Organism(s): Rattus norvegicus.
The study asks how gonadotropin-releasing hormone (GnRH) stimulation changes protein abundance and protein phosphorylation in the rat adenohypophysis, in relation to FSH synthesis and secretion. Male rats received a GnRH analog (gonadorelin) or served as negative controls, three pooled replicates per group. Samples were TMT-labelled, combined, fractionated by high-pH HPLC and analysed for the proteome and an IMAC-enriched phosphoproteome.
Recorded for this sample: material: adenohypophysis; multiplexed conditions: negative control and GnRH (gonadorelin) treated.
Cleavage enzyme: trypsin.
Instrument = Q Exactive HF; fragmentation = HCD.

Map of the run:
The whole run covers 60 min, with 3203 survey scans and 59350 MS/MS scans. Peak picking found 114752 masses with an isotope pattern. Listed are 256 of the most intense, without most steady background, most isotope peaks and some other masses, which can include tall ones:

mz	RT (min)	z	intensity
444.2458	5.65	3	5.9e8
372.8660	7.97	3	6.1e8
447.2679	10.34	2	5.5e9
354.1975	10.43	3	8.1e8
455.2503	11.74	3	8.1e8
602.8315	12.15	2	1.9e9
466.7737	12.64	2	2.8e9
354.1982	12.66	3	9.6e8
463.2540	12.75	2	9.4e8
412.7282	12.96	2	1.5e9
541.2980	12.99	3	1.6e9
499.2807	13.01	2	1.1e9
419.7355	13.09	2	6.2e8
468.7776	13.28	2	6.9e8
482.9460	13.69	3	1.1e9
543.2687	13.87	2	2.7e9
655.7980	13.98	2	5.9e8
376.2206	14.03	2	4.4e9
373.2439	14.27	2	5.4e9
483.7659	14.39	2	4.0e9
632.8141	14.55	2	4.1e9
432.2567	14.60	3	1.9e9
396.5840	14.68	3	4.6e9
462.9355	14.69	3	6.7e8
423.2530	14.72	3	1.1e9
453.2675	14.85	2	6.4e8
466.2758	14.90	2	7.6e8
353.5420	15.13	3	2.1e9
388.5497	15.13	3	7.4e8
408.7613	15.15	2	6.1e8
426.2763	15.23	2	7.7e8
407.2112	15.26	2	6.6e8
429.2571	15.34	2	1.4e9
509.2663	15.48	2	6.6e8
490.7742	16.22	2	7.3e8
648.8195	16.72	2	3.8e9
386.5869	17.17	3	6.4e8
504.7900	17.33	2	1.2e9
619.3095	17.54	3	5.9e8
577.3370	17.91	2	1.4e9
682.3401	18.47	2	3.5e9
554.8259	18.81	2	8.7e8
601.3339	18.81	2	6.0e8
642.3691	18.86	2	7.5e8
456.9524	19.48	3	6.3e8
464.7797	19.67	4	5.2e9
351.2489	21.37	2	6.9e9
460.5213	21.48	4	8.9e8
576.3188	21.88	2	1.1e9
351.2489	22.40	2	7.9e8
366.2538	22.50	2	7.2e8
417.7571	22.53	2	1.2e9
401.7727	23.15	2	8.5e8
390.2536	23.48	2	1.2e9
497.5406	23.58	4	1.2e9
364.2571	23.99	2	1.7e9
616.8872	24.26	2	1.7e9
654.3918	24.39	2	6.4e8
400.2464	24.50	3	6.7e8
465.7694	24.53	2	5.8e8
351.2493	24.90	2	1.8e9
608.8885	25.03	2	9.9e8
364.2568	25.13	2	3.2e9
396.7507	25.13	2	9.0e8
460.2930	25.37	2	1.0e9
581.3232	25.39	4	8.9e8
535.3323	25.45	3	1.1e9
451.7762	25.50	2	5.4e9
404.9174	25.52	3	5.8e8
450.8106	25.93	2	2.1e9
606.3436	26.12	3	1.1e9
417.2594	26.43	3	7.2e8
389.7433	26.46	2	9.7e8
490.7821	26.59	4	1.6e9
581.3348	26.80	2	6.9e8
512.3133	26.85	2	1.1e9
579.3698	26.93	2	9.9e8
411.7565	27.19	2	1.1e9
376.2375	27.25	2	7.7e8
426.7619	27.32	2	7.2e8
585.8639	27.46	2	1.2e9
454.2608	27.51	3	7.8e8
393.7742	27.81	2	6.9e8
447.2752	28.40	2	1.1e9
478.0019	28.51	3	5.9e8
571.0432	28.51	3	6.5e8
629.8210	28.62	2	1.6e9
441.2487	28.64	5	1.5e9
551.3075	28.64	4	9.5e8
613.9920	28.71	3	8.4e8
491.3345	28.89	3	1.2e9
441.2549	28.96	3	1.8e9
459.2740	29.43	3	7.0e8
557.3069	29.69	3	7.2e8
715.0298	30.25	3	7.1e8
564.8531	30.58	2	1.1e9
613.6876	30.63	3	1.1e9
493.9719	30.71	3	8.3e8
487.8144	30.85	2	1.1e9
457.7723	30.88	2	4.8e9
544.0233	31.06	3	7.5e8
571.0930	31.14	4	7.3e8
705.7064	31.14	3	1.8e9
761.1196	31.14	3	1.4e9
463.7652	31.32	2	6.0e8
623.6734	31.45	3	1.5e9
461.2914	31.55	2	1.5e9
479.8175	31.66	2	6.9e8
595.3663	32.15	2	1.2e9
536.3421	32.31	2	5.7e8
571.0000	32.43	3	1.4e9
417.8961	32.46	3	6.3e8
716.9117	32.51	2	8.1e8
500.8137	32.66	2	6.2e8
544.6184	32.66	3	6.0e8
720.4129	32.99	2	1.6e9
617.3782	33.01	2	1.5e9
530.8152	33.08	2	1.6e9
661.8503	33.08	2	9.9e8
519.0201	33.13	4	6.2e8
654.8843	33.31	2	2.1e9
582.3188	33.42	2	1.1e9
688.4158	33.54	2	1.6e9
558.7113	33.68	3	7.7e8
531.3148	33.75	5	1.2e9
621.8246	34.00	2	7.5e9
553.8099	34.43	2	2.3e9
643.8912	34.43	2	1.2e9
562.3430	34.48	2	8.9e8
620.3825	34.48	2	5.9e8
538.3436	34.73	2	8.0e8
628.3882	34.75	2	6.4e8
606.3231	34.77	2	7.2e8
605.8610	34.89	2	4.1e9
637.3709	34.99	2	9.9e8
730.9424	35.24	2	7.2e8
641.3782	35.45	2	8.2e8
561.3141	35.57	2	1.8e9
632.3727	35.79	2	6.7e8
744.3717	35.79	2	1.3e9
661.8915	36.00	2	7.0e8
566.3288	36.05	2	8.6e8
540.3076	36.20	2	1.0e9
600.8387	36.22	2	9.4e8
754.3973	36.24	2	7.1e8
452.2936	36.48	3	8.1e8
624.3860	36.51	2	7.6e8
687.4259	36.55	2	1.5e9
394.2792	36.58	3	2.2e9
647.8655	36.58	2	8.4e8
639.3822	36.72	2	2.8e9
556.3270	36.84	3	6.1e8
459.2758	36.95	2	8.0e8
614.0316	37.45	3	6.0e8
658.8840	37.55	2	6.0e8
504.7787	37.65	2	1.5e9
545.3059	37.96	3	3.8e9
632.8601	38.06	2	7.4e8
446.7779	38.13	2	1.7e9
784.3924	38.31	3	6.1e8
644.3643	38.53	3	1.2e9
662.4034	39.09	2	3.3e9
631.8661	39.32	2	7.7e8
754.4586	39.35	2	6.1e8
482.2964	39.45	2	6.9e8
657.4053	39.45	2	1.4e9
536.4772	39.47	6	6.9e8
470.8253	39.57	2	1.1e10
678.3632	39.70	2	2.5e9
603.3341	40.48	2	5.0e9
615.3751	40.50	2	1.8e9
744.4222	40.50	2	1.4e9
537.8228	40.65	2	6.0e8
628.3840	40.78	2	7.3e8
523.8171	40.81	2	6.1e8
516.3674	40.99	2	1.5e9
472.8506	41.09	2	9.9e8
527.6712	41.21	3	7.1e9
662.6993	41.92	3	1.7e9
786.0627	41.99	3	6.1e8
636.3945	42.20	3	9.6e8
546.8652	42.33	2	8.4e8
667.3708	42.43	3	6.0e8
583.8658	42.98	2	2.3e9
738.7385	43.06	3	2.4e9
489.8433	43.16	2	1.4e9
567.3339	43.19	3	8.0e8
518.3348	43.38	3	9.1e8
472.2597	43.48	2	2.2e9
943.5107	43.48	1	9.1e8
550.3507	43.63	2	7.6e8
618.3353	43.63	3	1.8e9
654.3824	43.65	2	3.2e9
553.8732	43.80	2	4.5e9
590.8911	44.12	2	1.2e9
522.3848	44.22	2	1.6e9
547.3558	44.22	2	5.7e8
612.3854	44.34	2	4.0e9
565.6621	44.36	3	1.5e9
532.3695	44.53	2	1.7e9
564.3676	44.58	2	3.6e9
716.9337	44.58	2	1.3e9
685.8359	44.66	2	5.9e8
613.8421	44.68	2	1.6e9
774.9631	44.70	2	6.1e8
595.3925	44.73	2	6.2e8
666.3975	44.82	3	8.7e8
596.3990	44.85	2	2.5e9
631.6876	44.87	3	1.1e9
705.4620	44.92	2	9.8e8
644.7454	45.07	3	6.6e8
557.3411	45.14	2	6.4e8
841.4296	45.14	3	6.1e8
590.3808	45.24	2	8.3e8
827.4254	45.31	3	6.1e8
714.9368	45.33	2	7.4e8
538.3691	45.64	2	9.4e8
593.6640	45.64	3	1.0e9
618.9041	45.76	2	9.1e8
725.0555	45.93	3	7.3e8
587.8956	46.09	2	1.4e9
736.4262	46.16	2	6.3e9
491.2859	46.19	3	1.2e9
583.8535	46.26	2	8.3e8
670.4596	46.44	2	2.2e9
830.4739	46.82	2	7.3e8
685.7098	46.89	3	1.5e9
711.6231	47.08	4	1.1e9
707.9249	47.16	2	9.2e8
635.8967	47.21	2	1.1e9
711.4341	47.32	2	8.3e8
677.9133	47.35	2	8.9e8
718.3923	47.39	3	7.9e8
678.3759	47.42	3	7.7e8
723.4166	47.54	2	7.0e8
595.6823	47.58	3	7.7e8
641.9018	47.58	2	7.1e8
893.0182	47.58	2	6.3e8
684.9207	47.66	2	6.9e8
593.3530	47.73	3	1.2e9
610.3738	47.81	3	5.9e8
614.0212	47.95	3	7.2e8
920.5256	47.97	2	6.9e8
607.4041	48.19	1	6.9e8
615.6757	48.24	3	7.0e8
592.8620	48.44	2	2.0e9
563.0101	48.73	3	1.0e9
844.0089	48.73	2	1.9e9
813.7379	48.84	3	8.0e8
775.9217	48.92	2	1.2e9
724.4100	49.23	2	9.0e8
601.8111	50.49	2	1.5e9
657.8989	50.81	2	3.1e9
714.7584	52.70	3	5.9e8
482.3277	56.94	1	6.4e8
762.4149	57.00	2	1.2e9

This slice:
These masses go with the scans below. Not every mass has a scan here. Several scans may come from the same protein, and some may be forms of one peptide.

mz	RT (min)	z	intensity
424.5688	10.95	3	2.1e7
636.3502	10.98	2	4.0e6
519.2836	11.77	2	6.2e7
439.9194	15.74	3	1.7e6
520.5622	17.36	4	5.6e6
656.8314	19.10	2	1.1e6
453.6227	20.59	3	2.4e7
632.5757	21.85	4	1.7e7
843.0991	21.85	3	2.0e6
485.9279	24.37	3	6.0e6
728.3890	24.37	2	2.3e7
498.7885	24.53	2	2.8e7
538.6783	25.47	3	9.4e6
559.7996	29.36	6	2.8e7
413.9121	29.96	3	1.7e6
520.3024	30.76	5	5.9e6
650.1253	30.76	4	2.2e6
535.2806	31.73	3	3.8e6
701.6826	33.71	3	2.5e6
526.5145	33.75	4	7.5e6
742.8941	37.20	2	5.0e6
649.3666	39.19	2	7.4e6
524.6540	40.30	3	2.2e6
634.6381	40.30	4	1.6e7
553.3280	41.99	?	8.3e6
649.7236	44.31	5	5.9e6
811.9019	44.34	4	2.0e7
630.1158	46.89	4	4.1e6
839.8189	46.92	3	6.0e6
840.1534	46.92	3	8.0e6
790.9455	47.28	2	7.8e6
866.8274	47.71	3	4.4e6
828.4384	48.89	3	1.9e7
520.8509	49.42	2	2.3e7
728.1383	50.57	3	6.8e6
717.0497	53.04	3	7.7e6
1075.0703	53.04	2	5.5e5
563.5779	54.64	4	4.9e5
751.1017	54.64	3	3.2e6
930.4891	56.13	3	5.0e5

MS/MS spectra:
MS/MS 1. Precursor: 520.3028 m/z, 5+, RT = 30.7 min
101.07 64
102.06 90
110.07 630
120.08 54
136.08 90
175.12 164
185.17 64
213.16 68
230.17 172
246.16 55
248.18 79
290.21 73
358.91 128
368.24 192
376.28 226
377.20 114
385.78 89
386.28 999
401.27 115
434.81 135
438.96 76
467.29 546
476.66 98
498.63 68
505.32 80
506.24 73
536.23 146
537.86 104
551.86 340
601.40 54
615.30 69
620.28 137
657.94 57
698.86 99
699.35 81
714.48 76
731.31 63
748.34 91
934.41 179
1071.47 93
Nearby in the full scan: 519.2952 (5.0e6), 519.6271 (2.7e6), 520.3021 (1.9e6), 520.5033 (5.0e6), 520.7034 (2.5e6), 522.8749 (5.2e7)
Proposed peptide: (tmt)-ALK(tmt)PPHVILVHGEQNEMAR [near certain]
Assignments: 175.12: y1; 246.16: y2; 377.20: y3; 506.24: y4; 620.28: y5; 748.34: y6; 934.41: y8; 1071.47: y9; 536.23: y9^2; 698.86: y12^2; 386.28: b3^2; 434.81: b4^2; 551.86: b6^2; 368.24: b6^3; 601.40: b7^2; 401.27: b7^3; 657.94: b8^2; 438.96: b8^3; 714.48: b9^2; 476.66: b9^3; 731.31: y6-17; 185.17: internal VI-28; 213.16: internal VI; 101.07: immonium Q; 102.06: immonium E; 110.07: immonium H; 230.17: tag ion

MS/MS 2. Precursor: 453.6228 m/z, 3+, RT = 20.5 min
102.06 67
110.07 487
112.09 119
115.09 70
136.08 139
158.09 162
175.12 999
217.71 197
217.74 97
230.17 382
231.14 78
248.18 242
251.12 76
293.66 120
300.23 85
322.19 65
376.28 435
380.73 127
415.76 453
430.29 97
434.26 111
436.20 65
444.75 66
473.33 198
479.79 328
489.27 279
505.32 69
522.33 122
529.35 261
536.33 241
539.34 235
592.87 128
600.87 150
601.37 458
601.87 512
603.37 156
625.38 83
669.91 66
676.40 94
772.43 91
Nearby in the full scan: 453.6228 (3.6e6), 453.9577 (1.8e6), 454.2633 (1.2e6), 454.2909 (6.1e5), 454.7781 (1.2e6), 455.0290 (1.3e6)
Proposed peptide: (tmt)-K(tmt)QDQLLR [likely]
Assignments: 175.12: y1; 529.35: y4; 772.43: y6; 415.76: b3^2; 479.79: b4^2; 536.33: b5^2; 592.87: b6^2; 158.09: y1-17; 112.09: immonium R-17; 230.17: tag ion

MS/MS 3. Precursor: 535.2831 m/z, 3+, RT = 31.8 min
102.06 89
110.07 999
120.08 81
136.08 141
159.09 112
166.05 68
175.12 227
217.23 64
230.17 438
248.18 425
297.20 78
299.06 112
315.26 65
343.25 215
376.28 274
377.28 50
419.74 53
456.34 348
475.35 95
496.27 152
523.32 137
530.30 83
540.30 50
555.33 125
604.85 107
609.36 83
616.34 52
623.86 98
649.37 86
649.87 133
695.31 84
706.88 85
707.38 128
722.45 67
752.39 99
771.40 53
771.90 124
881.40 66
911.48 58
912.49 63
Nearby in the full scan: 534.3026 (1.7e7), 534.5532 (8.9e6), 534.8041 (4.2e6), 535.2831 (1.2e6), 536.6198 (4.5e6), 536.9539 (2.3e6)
Proposed peptide: (tmt)-EHLLWC(cam)ATTSR with an M+1 precursor [long shot]; (tmt)-FC(cam)NTVHDIVNR [long shot]
Assignments under the best match: 175.12: y1; 695.31: y6; 881.40: y7; 496.27: b2; 609.36: b3; 722.45: b4; 102.06: immonium E; 110.07: immonium H; 159.09: immonium W; 230.17: tag ion

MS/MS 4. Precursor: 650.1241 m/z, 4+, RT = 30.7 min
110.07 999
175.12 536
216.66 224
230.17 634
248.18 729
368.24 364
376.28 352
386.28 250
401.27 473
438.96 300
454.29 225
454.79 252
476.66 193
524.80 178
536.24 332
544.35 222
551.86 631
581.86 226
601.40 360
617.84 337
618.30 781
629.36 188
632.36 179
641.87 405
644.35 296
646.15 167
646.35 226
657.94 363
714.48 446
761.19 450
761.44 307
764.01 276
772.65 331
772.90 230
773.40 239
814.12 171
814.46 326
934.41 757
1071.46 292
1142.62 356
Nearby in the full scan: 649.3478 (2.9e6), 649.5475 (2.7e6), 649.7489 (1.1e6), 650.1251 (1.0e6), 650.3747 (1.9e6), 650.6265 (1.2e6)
The same neutral mass as scan 1, in a different charge state and at about the same time. Shared peaks include that scan's b8^2, b8^3, b9^2, b9^3, y1, y8, y9 and y9^2.
Proposed peptide: (tmt)-ALK(tmt)PPHVILVHGEQNEMAR [very likely]
Assignments: 175.12: y1; 934.41: y8; 1071.46: y9; 536.24: y9^2; 386.28: b3^2; 551.86: b6^2; 368.24: b6^3; 601.40: b7^2; 401.27: b7^3; 657.94: b8^2; 438.96: b8^3; 714.48: b9^2; 476.66: b9^3; 764.01: b10^2; 110.07: immonium H; 230.17: tag ion

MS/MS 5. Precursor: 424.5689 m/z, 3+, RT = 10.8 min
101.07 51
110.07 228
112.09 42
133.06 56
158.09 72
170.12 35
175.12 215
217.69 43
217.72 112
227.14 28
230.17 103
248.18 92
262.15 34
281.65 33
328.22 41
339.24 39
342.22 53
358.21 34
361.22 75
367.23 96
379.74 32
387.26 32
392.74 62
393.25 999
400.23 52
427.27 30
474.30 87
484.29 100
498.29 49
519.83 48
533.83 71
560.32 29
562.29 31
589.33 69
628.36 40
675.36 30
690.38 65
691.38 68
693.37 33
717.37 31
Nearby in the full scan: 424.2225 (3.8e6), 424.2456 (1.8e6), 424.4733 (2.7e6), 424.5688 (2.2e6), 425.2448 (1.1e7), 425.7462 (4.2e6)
Proposed peptide: (tmt)-HSQTDLVSR [near certain]
Assignments: 175.12: y1; 262.15: y2; 361.22: y3; 474.30: y4; 589.33: y5; 690.38: y6; 367.23: b1; 158.09: y1-17; 339.24: a1; 101.07: immonium Q; 110.07: immonium H; 112.09: immonium R-17; 230.17: tag ion

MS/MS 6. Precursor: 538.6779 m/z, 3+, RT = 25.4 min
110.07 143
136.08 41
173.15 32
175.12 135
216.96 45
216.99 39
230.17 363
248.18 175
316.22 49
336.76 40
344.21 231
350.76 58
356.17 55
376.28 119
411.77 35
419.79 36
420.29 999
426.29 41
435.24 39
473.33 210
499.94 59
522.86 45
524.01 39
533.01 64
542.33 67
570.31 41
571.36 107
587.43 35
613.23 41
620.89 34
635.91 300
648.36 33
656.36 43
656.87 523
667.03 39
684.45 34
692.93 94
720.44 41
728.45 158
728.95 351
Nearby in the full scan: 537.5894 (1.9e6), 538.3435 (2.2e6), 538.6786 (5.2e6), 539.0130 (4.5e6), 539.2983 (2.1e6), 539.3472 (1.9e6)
Proposed peptide: (tmt)-NPETLK(tmt)PK(tmt) [very likely]
Assignments: 376.28: y1; 473.33: y2; 522.86: y5^2; 635.91: y7^2; 344.21: b1; 570.31: b3; 571.36: b6^2; 316.22: a1; 230.17: tag ion

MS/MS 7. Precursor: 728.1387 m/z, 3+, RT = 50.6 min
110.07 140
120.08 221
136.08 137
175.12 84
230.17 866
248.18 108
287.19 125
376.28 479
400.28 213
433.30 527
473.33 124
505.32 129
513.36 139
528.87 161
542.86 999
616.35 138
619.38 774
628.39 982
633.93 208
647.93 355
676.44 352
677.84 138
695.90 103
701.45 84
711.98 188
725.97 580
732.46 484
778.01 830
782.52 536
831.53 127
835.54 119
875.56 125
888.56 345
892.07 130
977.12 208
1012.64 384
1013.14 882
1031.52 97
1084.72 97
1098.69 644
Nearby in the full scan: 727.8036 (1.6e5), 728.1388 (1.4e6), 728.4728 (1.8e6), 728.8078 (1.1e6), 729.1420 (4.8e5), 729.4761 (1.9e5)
Proposed peptide: (tmt)-GLIDVK(tmt)PLGVIWGK(tmt) [near certain]
Assignments: 376.28: y1; 433.30: y2; 619.38: y3; 732.46: y4; 831.53: y5; 888.56: y6; 1098.69: y8; 778.01: y10^2; 835.54: y11^2; 892.07: y12^2; 287.19: b1; 400.28: b2; 513.36: b3; 628.39: b4; 1084.72: b6; 542.86: b6^2; 647.93: b8^2; 676.44: b9^2; 725.97: b10^2; 782.52: b11^2; 875.56: b12^2; 230.17: tag ion

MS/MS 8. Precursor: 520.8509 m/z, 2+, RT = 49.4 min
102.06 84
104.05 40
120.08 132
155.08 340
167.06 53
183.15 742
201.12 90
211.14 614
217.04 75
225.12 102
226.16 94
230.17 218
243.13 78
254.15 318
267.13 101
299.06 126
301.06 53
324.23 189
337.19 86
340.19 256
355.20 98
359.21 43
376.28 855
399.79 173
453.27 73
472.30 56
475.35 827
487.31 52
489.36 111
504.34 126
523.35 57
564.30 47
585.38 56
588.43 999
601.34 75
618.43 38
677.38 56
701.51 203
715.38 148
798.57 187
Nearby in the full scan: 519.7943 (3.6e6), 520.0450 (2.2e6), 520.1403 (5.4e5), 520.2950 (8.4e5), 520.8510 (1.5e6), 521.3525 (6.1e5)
Proposed peptide: (ac)-SLPIIVK(tmt) [near certain]
Assignments: 376.28: y1; 475.35: y2; 588.43: y3; 701.51: y4; 798.57: y5; 399.79: y5^2; 243.13: b2; 340.19: b3; 453.27: b4; 225.12: b2-18; 102.06: a1; 183.15: internal LP-28; 211.14: internal LP; 324.23: internal LPI; 230.17: tag ion

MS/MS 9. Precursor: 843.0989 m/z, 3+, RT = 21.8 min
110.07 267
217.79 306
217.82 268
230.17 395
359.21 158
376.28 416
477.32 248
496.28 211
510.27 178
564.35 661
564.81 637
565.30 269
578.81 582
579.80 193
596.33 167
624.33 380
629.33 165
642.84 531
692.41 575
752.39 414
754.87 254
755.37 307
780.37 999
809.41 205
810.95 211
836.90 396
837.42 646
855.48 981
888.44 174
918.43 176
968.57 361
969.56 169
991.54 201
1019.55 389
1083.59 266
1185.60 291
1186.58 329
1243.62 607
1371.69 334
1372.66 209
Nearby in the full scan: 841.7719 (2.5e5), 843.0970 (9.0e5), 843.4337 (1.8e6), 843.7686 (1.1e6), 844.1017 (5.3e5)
Proposed peptide: (tmt)-EAGHQGPLHQC(cam)DIYQSTK(tmt) [near certain]
Assignments: 376.28: y1; 477.32: y2; 564.35: y3; 692.41: y4; 855.48: y5; 968.57: y6; 1083.59: y7; 1243.62: y8; 1371.69: y9; 754.87: y10^2; 888.44: y13^2; 359.21: b1; 624.33: b4; 752.39: b5; 809.41: b6; 1019.55: b8; 510.27: b8^2; 578.81: b9^2; 642.84: b10^2; 780.37: b12^2; 836.90: b13^2; 918.43: b14^2; 596.33: a4; 837.42: prec-17^3; 110.07: immonium H; 230.17: tag ion; 755.37: y10^2 13C

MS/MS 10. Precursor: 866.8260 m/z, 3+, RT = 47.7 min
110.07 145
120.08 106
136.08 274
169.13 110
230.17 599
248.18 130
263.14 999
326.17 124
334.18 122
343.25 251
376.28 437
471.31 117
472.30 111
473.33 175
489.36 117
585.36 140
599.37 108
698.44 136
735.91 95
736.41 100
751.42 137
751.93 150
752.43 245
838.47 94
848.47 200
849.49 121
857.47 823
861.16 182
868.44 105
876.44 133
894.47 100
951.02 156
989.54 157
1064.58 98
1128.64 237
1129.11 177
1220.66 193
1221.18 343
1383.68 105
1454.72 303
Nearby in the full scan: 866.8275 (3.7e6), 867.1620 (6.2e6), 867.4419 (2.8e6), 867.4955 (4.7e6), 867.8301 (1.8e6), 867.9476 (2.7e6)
Proposed peptide: (tmt)-LQQVLQAGC(cam)SRPWQEVLK(tmt) [very likely]
Assignments: 376.28: y1; 489.36: y2; 894.47: y13^2; 951.02: y14^2; 1064.58: y16^2; 343.25: b1; 471.31: b2; 599.37: b3; 698.44: b4; 735.91: b11^2; 861.16: prec-17^3; 230.17: tag ion; 736.41: b11^2 13C

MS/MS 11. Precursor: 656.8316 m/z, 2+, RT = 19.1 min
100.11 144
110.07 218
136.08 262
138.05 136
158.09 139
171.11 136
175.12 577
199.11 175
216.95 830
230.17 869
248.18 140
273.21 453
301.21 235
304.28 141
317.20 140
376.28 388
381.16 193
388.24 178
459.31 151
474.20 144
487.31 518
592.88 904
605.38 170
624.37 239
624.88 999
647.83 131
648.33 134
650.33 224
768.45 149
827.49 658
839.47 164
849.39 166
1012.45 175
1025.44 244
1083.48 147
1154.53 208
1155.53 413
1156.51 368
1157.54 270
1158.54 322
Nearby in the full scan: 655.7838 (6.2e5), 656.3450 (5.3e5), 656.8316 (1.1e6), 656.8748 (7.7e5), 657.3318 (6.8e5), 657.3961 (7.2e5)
Proposed peptide: (tmt)-AYGEAC(cam)SGIR [near certain]
Assignments: 175.12: y1; 849.39: y8; 1012.45: y9; 301.21: b1; 650.33: b4; 158.09: y1-17; 273.21: a1; 647.83: prec-18^2; 136.08: immonium Y; 230.17: tag ion; 648.33: prec-18^2 13C

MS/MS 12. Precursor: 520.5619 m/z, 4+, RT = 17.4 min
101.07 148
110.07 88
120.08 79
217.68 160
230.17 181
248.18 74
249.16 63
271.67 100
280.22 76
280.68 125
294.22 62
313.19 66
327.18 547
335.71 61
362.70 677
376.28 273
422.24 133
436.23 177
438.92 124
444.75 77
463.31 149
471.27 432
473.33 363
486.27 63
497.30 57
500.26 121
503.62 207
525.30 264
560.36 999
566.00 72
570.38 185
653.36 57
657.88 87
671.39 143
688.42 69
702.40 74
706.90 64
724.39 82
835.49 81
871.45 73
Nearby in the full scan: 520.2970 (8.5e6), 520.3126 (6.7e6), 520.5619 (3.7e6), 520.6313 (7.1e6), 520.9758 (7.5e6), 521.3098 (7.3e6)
Proposed peptide: (tmt)-RESK(tmt)PEEPPPPK(tmt) with an M+1 precursor [toss-up]
Assignments: 376.28: y1; 473.33: y2; 570.38: y3; 657.88: b7^2; 438.92: b7^3; 471.27: b8^3; 503.62: b9^3; 249.16: b2-18^2; 671.39: internal ESK(tmt)P; 230.17: tag ion

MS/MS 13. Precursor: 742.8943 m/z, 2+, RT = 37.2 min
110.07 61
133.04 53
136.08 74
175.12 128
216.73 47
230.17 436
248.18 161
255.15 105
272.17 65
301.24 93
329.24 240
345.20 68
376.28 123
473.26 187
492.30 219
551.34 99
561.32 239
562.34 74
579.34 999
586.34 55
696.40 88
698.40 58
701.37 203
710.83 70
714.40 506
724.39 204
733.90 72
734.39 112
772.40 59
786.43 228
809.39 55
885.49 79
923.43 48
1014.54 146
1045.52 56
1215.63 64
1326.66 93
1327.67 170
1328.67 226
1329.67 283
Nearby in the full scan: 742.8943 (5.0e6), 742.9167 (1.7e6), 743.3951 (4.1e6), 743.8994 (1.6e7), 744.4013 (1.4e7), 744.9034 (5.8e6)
Proposed peptide: (tmt)-DSTFENWK(tmt) [very likely]
Assignments: 376.28: y1; 345.20: b1; 809.39: b5; 923.43: b6; 733.90: prec-18^2; 734.39: prec-17^2; 230.17: tag ion

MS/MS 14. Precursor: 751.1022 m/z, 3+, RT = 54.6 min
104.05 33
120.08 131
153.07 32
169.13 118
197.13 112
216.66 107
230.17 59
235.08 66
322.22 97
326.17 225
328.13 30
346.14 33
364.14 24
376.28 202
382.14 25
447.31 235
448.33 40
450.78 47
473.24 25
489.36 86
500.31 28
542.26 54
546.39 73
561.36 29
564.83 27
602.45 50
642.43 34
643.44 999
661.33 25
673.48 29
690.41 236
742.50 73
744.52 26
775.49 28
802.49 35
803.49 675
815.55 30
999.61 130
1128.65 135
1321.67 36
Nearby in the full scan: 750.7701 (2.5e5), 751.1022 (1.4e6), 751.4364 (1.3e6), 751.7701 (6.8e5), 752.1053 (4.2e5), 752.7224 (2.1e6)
Proposed peptide: (tmt)-LIDSTSTMDGAIAAALLK(tmt) with an M+2 precursor [very likely]
Assignments: 376.28: y1; 489.36: y2; 602.45: y3; 673.48: y4; 744.52: y5; 815.55: y6; 1321.67: b11; 104.05: immonium M; 230.17: tag ion

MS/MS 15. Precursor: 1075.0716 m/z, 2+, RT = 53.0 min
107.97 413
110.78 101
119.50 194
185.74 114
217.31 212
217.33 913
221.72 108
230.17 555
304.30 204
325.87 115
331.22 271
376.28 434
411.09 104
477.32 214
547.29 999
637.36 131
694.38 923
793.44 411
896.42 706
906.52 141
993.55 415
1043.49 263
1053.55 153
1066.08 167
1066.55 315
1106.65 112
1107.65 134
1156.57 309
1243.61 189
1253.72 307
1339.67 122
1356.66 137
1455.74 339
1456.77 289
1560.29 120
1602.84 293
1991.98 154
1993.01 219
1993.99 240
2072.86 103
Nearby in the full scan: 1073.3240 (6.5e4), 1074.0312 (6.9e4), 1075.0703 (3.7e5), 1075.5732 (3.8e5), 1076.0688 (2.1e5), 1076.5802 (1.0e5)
Proposed peptide: (tmt)-TTDFSDFLSIVGC(cam)TK(tmt) [near certain]
Assignments: 376.28: y1; 477.32: y2; 637.36: y3; 694.38: y4; 793.44: y5; 906.52: y6; 993.55: y7; 1106.65: y8; 1253.72: y9; 1602.84: y12; 331.22: b1; 547.29: b3; 896.42: b6; 1043.49: b7; 1156.57: b8; 1243.61: b9; 1356.66: b10; 1455.74: b11; 1066.08: prec-18^2; 1066.55: prec-17^2; 230.17: tag ion; 1107.65: y8 13C

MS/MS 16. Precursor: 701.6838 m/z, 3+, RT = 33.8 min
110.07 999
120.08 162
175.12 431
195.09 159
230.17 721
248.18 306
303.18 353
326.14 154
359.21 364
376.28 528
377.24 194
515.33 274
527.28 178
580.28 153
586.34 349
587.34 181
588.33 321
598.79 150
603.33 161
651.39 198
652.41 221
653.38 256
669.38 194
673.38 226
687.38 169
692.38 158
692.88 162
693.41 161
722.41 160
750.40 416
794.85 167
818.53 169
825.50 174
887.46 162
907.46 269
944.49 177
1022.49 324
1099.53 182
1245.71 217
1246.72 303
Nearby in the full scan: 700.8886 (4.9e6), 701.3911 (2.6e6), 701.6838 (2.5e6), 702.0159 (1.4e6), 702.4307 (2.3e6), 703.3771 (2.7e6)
Proposed peptide: (tmt)-EPFFHGHDNYDQLVR [near certain]
Assignments: 175.12: y1; 515.33: y4; 907.46: y7; 1022.49: y8; 580.28: y9^2; 359.21: b1; 603.33: b3; 750.40: b4; 887.46: b5; 944.49: b6; 598.79: b8^2; 794.85: b11^2; 722.41: a4; 110.07: immonium H; 120.08: immonium F; 230.17: tag ion

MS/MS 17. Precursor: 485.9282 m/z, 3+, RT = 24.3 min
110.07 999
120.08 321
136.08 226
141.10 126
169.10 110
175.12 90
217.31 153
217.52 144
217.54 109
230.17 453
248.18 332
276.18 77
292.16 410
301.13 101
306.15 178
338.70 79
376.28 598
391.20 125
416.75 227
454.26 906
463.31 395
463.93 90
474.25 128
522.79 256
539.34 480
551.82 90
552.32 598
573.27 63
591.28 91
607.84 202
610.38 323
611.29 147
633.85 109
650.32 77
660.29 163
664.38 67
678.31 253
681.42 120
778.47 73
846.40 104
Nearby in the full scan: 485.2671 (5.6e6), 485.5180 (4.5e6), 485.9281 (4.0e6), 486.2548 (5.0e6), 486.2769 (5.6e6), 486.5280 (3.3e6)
Proposed peptide: (tmt)-NC(cam)SSPAFSK(tmt) [near certain]
Assignments: 376.28: y1; 463.31: y2; 610.38: y3; 681.42: y4; 778.47: y5; 591.28: b3; 678.31: b4; 846.40: b6; 664.38: y4-17; 573.27: b3-18; 660.29: b4-18; 650.32: a4; 120.08: immonium F; 230.17: tag ion

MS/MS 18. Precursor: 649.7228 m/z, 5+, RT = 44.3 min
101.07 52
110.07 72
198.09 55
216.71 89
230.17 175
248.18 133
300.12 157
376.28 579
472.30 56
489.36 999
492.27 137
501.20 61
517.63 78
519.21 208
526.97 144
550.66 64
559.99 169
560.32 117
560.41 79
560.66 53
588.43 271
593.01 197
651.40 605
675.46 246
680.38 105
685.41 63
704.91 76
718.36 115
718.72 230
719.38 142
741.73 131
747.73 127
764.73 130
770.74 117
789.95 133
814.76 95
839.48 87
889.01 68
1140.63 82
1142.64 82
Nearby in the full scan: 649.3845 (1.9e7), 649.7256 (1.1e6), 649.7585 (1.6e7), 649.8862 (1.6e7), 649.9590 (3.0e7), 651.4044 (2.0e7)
Proposed peptide: (tmt)-FDPEANADDAC(cam)TYHPGVPVFHDALK(tmt) [very likely]
Assignments: 376.28: y1; 489.36: y2; 704.91: y11^2; 492.27: b2; 718.36: b4; 110.07: immonium H; 230.17: tag ion

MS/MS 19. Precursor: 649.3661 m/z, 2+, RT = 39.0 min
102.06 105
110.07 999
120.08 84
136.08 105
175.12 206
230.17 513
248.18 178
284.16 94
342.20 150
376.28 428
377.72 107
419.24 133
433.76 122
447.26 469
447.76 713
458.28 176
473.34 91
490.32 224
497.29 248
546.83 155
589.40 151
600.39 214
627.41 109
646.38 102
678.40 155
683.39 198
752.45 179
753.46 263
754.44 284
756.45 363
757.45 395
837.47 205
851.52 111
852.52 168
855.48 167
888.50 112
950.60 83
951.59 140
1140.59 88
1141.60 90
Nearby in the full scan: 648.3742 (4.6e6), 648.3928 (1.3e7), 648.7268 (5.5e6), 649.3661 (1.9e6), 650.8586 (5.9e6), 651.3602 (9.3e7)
Proposed peptide: unknown

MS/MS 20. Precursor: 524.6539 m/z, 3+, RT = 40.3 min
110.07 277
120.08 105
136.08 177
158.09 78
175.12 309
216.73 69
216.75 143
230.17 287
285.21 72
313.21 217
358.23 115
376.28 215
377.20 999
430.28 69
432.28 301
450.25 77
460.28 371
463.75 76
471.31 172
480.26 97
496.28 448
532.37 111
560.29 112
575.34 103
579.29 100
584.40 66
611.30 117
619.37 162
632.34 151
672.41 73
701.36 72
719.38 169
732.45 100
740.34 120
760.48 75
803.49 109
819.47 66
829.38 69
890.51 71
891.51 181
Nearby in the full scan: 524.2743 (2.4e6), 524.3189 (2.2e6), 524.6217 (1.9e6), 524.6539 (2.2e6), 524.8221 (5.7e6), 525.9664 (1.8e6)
Proposed peptide: no peptide assigned
Several fragments fit a peptide of similar m/z: (tmt)-SSLDSIEMAYAR (3+), giving 175.12: y1; 480.26: y4; 611.30: y5; 632.34: b4; 719.38: b5; 740.34: y6

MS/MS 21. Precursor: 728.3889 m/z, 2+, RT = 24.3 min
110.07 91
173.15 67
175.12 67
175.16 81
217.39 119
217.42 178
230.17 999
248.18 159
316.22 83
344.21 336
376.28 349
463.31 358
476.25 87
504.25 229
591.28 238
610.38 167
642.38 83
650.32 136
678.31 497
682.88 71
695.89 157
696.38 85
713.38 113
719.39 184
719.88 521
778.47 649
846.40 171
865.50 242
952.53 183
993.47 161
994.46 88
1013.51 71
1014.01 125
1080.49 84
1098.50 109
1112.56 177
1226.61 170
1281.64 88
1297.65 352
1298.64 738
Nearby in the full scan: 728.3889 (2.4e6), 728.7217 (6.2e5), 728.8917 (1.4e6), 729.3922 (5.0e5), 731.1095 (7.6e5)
Same neutral mass as scan 17, at another charge and at about the same time. Recurring here: that scan's b3, b4, b6, y1, y2, y3 and y5.
Proposed peptide: (tmt)-NC(cam)SSPAFSK(tmt) [near certain]
Assignments: 376.28: y1; 463.31: y2; 610.38: y3; 778.47: y5; 865.50: y6; 952.53: y7; 1112.56: y8; 344.21: b1; 504.25: b2; 591.28: b3; 678.31: b4; 846.40: b6; 993.47: b7; 1080.49: b8; 316.22: a1; 476.25: a2; 650.32: a4; 719.39: prec-18^2; 719.88: prec-17^2; 230.17: tag ion

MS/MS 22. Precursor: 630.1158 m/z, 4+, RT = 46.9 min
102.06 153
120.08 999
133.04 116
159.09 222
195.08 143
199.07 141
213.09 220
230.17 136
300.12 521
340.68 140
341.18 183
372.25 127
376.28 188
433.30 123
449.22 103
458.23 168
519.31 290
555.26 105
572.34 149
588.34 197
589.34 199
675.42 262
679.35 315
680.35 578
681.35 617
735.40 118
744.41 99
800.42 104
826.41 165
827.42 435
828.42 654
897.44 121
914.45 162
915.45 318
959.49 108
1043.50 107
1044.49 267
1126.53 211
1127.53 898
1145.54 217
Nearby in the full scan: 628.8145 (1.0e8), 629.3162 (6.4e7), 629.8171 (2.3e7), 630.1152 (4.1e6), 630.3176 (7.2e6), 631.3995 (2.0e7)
Proposed peptide: (tmt)-K(tmt)AEPMQWASLELPTTK(tmt) [very likely]
Assignments: 376.28: y1; 675.42: y4; 572.34: b6^2; 744.41: b9^2; 735.40: b9-18^2; 102.06: immonium E; 159.09: immonium W; 230.17: tag ion

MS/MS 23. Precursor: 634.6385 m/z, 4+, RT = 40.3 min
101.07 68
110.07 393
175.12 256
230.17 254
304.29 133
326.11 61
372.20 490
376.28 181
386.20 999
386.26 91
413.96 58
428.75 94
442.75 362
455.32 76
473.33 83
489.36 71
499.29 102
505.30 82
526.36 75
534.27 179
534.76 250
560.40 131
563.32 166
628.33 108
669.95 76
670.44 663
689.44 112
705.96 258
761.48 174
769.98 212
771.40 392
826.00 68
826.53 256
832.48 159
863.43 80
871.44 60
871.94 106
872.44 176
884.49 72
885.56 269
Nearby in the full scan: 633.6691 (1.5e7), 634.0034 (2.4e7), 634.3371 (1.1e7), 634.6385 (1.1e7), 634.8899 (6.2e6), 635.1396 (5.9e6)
Proposed peptide: (tmt)-FQEHIIQAPK(tmt)PVEAIK(tmt) [near certain]
Assignments: 376.28: y1; 489.36: y2; 560.40: y3; 689.44: y4; 885.56: y6; 670.44: y8^2; 705.96: y9^2; 769.98: y10^2; 826.53: y11^2; 505.30: b2; 771.40: b4; 386.20: b4^2; 884.49: b5; 442.75: b5^2; 499.29: b6^2; 563.32: b7^2; 826.00: b10^2; 761.48: y10-17^2; 455.32: internal PK(tmt); 526.36: internal APK(tmt); 101.07: immonium Q; 110.07: immonium H; 230.17: tag ion

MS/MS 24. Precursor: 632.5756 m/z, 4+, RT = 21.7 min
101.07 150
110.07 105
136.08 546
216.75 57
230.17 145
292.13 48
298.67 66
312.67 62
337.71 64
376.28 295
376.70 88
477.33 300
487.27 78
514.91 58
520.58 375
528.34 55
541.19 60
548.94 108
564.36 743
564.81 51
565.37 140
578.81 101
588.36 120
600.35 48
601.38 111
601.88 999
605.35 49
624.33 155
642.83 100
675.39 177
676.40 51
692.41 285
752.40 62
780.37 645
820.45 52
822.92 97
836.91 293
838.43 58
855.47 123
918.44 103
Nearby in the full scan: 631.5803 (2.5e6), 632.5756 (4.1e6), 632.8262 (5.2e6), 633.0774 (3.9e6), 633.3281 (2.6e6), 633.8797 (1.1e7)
Same neutral mass as scan 9, at another charge and at about the same time. Recurring here: scan 9's b12^2, b13^2, b14^2, y1, y2, y3, y4 and y5.
Proposed peptide: (tmt)-EAGHQGPLHQC(cam)DIYQSTK(tmt) [near certain]
Assignments: 376.28: y1; 477.33: y2; 564.36: y3; 692.41: y4; 855.47: y5; 487.27: b3; 624.33: b4; 312.67: b4^2; 752.40: b5; 376.70: b5^2; 578.81: b9^2; 642.83: b10^2; 780.37: b12^2; 520.58: b12^3; 836.91: b13^2; 918.44: b14^2; 675.39: y4-17; 337.71: y4-18^2; 292.13: internal YQ; 541.19: internal HQC(cam)D; 101.07: immonium Q; 110.07: immonium H; 136.08: immonium Y; 230.17: tag ion

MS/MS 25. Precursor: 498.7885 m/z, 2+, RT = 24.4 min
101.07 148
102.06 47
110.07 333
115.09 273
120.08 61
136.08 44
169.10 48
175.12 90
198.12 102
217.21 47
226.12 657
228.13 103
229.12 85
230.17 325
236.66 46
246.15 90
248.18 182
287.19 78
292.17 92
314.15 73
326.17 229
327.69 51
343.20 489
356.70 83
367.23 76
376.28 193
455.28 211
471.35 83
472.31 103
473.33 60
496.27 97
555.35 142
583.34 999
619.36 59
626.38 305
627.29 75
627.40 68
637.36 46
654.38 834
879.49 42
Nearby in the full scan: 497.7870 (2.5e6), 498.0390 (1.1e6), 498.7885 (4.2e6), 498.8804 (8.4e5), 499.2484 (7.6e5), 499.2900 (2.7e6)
Proposed peptide: (tmt)-GPAQAPQV [near certain]
Assignments: 246.15: y2; 343.20: y3; 287.19: b1; 455.28: b3; 583.34: b4; 654.38: b5; 879.49: b7; 228.13: y2-18; 229.12: y2-17; 326.17: y3-17; 637.36: b5-17; 555.35: a4; 626.38: a5; 169.10: internal PA; 198.12: internal PQ-28; 226.12: internal PQ; 101.07: immonium Q; 230.17: tag ion

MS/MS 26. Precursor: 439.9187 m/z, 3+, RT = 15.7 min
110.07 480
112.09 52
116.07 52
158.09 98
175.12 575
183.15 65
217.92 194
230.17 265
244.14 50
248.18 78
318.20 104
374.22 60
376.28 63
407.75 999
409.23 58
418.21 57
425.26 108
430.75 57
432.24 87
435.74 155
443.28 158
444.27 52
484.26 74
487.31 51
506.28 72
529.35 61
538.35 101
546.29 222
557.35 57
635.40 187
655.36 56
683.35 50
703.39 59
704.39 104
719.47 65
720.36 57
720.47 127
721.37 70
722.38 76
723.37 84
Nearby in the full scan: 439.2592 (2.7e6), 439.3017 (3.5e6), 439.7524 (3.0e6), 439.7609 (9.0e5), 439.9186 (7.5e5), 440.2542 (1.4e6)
Proposed peptide: (tmt)-MANHPLLHR [near certain]
Assignments: 175.12: y1; 425.26: y3; 538.35: y4; 635.40: y5; 318.20: y5^2; 432.24: b2; 546.29: b3; 683.35: b4; 158.09: y1-17; 655.36: a4; 110.07: immonium H; 112.09: immonium R-17; 230.17: tag ion

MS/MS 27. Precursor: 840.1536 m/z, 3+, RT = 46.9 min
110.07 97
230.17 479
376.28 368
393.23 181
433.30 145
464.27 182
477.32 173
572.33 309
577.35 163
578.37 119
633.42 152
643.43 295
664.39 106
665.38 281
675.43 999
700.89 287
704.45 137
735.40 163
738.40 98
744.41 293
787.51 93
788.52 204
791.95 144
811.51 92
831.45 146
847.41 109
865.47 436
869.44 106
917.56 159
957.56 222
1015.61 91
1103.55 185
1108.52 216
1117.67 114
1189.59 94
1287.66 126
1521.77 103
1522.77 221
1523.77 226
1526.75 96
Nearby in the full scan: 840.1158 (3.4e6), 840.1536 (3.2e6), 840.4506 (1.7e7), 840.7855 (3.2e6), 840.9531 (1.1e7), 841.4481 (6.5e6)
Proposed peptide: (tmt)-K(tmt)AEPMQWASLELPTTK(tmt) with an M+1 precursor [near certain]
Assignments: 376.28: y1; 477.32: y2; 578.37: y3; 675.43: y4; 788.52: y5; 917.56: y6; 1117.67: y8; 787.51: b3; 1015.61: b5; 572.33: b6^2; 665.38: b7^2; 700.89: b8^2; 744.41: b9^2; 865.47: b11^2; 735.40: b9-18^2; 791.95: b10-18^2; 230.17: tag ion

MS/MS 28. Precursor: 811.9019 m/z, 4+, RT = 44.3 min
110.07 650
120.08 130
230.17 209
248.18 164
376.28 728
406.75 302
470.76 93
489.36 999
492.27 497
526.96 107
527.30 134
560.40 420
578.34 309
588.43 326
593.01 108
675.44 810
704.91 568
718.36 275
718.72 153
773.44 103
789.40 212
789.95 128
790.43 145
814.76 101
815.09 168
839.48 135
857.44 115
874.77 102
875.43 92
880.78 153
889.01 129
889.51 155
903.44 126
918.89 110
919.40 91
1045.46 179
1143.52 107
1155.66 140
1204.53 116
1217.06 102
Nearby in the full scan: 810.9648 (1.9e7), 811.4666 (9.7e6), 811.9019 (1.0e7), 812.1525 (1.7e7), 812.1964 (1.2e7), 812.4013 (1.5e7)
Same neutral mass as scan 18, in a different charge state and at about the same time. The peaks in common include scan 18's b2, b4, y1, y2 and y11^2.
Proposed peptide: (tmt)-FDPEANADDAC(cam)TYHPGVPVFHDALK(tmt) [near certain]
Assignments: 376.28: y1; 489.36: y2; 560.40: y3; 406.75: y5^2; 578.34: y8^2; 704.91: y11^2; 773.44: y12^2; 492.27: b2; 718.36: b4; 789.40: b5; 903.44: b6; 1204.53: b9; 918.89: b14^2; 1045.46: b17^2; 1143.52: b19^2; 1217.06: b20^2; 110.07: immonium H; 120.08: immonium F; 230.17: tag ion

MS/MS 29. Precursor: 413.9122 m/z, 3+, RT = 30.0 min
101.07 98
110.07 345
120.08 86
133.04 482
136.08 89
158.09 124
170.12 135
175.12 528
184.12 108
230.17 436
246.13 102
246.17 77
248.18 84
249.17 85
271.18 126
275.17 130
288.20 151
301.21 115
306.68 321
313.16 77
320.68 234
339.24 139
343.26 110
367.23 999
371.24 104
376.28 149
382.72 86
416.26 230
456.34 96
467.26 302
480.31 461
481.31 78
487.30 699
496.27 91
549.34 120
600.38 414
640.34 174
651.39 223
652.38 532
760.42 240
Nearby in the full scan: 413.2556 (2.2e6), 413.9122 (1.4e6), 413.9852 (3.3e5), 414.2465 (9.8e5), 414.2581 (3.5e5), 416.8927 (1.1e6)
Proposed peptide: (tmt)-HLC(cam)LAQLR [near certain]
Assignments: 175.12: y1; 288.20: y2; 416.26: y3; 487.30: y4; 600.38: y5; 760.42: y6; 367.23: b1; 184.12: b1^2; 480.31: b2; 640.34: b3; 320.68: b3^2; 158.09: y1-17; 271.18: y2-17; 339.24: a1; 101.07: immonium Q; 110.07: immonium H; 133.04: immonium C(cam); 230.17: tag ion

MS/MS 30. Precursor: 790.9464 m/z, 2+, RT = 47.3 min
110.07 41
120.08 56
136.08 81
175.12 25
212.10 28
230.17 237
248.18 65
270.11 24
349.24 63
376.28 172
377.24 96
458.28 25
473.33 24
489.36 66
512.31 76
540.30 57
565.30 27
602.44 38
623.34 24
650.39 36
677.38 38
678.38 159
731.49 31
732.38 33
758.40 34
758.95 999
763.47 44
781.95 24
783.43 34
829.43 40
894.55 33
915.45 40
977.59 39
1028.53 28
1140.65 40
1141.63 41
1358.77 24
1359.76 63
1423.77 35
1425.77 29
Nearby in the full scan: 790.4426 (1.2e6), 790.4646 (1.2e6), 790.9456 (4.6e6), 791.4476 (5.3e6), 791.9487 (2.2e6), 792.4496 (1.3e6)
Proposed peptide: (tmt)-FYM(ox)YEILK(tmt) [toss-up]; (tmt)-FYM(ox)YELLK(tmt) [toss-up]
Assignments under the best match: 376.28: y1; 489.36: y2; 602.44: y3; 731.49: y4; 894.55: y5; 377.24: b1; 540.30: b2; 977.59: y6-64; 1140.65: y7-64; 623.34: b3-64; 915.45: b5-64; 1028.53: b6-64; 349.24: a1; 512.31: a2; 758.95: prec-64^2; 781.95: prec-18^2; 120.08: immonium F; 136.08: immonium Y; 230.17: tag ion

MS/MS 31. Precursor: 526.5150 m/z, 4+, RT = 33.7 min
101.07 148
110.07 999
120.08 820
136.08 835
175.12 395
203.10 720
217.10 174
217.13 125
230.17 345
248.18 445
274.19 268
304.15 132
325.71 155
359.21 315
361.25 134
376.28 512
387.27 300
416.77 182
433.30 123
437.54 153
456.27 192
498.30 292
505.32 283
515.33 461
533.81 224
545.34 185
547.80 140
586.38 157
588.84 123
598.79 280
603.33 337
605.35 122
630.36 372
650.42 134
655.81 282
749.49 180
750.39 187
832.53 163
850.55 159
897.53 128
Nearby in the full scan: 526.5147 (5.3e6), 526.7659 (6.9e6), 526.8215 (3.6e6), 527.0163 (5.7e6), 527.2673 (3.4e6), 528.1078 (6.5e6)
The same neutral mass as scan 16, in a different charge state and at about the same time. The peaks in common include scan 16's b1, b3, b8^2, y1 and y4.
Proposed peptide: (tmt)-EPFFHGHDNYDQLVR [near certain]
Assignments: 175.12: y1; 274.19: y2; 387.27: y3; 515.33: y4; 630.36: y5; 359.21: b1; 456.27: b2; 603.33: b3; 598.79: b8^2; 655.81: b9^2; 437.54: b9^3; 498.30: y4-17; 101.07: immonium Q; 110.07: immonium H; 120.08: immonium F; 136.08: immonium Y; 230.17: tag ion

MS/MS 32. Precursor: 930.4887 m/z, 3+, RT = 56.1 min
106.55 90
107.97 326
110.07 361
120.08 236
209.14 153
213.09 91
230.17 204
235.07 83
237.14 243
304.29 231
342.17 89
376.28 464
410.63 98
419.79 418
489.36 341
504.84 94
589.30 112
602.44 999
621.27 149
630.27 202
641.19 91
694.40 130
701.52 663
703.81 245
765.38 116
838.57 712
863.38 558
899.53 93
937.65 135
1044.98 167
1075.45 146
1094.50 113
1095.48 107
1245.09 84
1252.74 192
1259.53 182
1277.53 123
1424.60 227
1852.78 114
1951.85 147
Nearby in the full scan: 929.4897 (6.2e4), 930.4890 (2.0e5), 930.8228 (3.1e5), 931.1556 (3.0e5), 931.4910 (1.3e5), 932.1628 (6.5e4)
Proposed peptide: (tmt)-ETEGGC(cam)PDTTFIEDAVHVLLK(tmt) [near certain]
Assignments: 376.28: y1; 489.36: y2; 602.44: y3; 701.52: y4; 838.57: y5; 419.79: y5^2; 937.65: y6; 504.84: y7^2; 1252.74: y9; 589.30: b3; 863.38: b6; 1075.45: b8; 1277.53: b10; 1424.60: b11; 1852.78: b15; 1951.85: b16; 1044.98: b17^2; 1094.50: b18^2; 1259.53: b10-18; 209.14: internal VH-28; 213.09: internal PD; 237.14: internal VH; 110.07: immonium H; 120.08: immonium F; 230.17: tag ion

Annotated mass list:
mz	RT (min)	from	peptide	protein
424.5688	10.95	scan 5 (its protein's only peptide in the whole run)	(tmt)-HSQTDLVSR	Tp53i11 (rests on one peptide)
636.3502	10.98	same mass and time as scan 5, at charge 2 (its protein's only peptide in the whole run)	(tmt)-HSQTDLVSR	Tp53i11 (rests on one peptide)
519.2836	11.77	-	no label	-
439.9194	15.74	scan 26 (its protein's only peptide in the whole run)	(tmt)-MANHPLLHR	Smarcad1 (rests on one peptide)
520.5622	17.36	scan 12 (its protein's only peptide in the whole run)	(tmt)-RESK(tmt)PEEPPPPK(tmt) with an M+1 precursor (only a guess)	Men1, if the peptide is right (rests on one peptide)
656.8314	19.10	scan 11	(tmt)-AYGEAC(cam)SGIR	Gfra3
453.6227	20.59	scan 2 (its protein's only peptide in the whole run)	(tmt)-K(tmt)QDQLLR (uncertain)	Inpp5k, if the peptide is right (rests on one peptide)
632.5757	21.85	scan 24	(tmt)-EAGHQGPLHQC(cam)DIYQSTK(tmt)	Ace
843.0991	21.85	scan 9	(tmt)-EAGHQGPLHQC(cam)DIYQSTK(tmt)	Ace
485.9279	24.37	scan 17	(tmt)-NC(cam)SSPAFSK(tmt)	Cpne1
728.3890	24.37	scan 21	(tmt)-NC(cam)SSPAFSK(tmt)	Cpne1
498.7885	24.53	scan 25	(tmt)-GPAQAPQV	Cpne1
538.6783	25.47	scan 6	(tmt)-NPETLK(tmt)PK(tmt)	Cox16
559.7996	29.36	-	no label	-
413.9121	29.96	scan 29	(tmt)-HLC(cam)LAQLR	Gfra3
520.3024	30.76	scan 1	(tmt)-ALK(tmt)PPHVILVHGEQNEMAR	Cpsf3
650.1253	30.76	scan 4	(tmt)-ALK(tmt)PPHVILVHGEQNEMAR	Cpsf3
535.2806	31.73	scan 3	(tmt)-EHLLWC(cam)ATTSR with an M+1 precursor (only a guess)	-
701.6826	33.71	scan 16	(tmt)-EPFFHGHDNYDQLVR	Csnk2a1
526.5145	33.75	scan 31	(tmt)-EPFFHGHDNYDQLVR	Csnk2a1
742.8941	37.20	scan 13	(tmt)-DSTFENWK(tmt)	Cox16
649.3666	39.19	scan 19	no label	-
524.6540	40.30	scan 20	no label	-
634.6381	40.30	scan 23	(tmt)-FQEHIIQAPK(tmt)PVEAIK(tmt)	Chordc1
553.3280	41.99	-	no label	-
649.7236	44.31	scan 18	(tmt)-FDPEANADDAC(cam)TYHPGVPVFHDALK(tmt)	Chordc1
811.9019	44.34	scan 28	(tmt)-FDPEANADDAC(cam)TYHPGVPVFHDALK(tmt)	Chordc1
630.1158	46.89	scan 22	(tmt)-K(tmt)AEPMQWASLELPTTK(tmt)	Chordc1
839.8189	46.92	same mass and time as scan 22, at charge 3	(tmt)-K(tmt)AEPMQWASLELPTTK(tmt)	Chordc1
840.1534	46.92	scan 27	(tmt)-K(tmt)AEPMQWASLELPTTK(tmt) with an M+1 precursor	Chordc1
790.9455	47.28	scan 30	(tmt)-FYM(ox)YEILK(tmt) (I or L uncertain)	Csnk2a1
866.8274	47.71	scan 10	(tmt)-LQQVLQAGC(cam)SRPWQEVLK(tmt)	Ace
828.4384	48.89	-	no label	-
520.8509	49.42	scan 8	(ac)-SLPIIVK(tmt)	Ublcp1
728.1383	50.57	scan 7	(tmt)-GLIDVK(tmt)PLGVIWGK(tmt)	Ublcp1
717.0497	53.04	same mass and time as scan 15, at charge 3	(tmt)-TTDFSDFLSIVGC(cam)TK(tmt)	Chordc1
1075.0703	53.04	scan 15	(tmt)-TTDFSDFLSIVGC(cam)TK(tmt)	Chordc1
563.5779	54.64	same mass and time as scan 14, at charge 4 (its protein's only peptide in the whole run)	(tmt)-LIDSTSTMDGAIAAALLK(tmt) with an M+2 precursor	Smarcad1 (rests on one peptide)
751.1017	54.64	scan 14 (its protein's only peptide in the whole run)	(tmt)-LIDSTSTMDGAIAAALLK(tmt) with an M+2 precursor	Smarcad1 (rests on one peptide)
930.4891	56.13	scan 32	(tmt)-ETEGGC(cam)PDTTFIEDAVHVLLK(tmt)	Ankib1

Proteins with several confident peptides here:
- Scans 6 and 13: 2 peptides of Cytochrome c oxidase assembly protein COX16 homolog, mitochondrial (Cox16, A6JDM6). These scans cover residues 72-79 and 97-104 of its 106 residues.
- Scans 7 and 8: 2 peptides of Ubiquitin-like domain-containing CTD phosphatase 1 (Ublcp1, Q5FWT7). These scans cover residues 2-8 and 225-238 of its 318 residues.
- Scans 9, 10 and 24: 2 peptides of Angiotensin-converting enzyme (Ace, P47820). These scans cover residues 553-570 and 575-592 of its 1313 residues.
- Scans 11 and 29: 2 peptides of GDNF family receptor alpha 3 (Gfra3, A0A8I6A5Y2). These scans cover residues 178-187 and 191-198 of its 472 residues.
- Scans 14 and 26: 2 peptides of SWI/SNF-related matrix-associated actin-dependent regulator of chromatin subfamily A containing DEAD/H box 1 (Smarcad1, D3Z9Z9). These scans cover residues 179-196 and 779-787 of its 1024 residues.
- Scans 15, 18, 22, 23, 27 and 28: 4 peptides of Cysteine and histidine-rich domain-containing protein 1 (Chordc1, D4A4T9). These scans cover residues 14-38, 47-61, 92-107 and 306-321 of its 331 residues.
- Scans 16, 30 and 31: 2 peptides of Casein kinase II subunit alpha (Csnk2a1, P19139). These scans cover residues 135-142 and 230-244 of its 391 residues.
- Scans 17, 21 and 25: 2 peptides of Copine-1 (Cpne1, D4A1R8). These scans cover residues 51-59 and 529-536 of its 536 residues.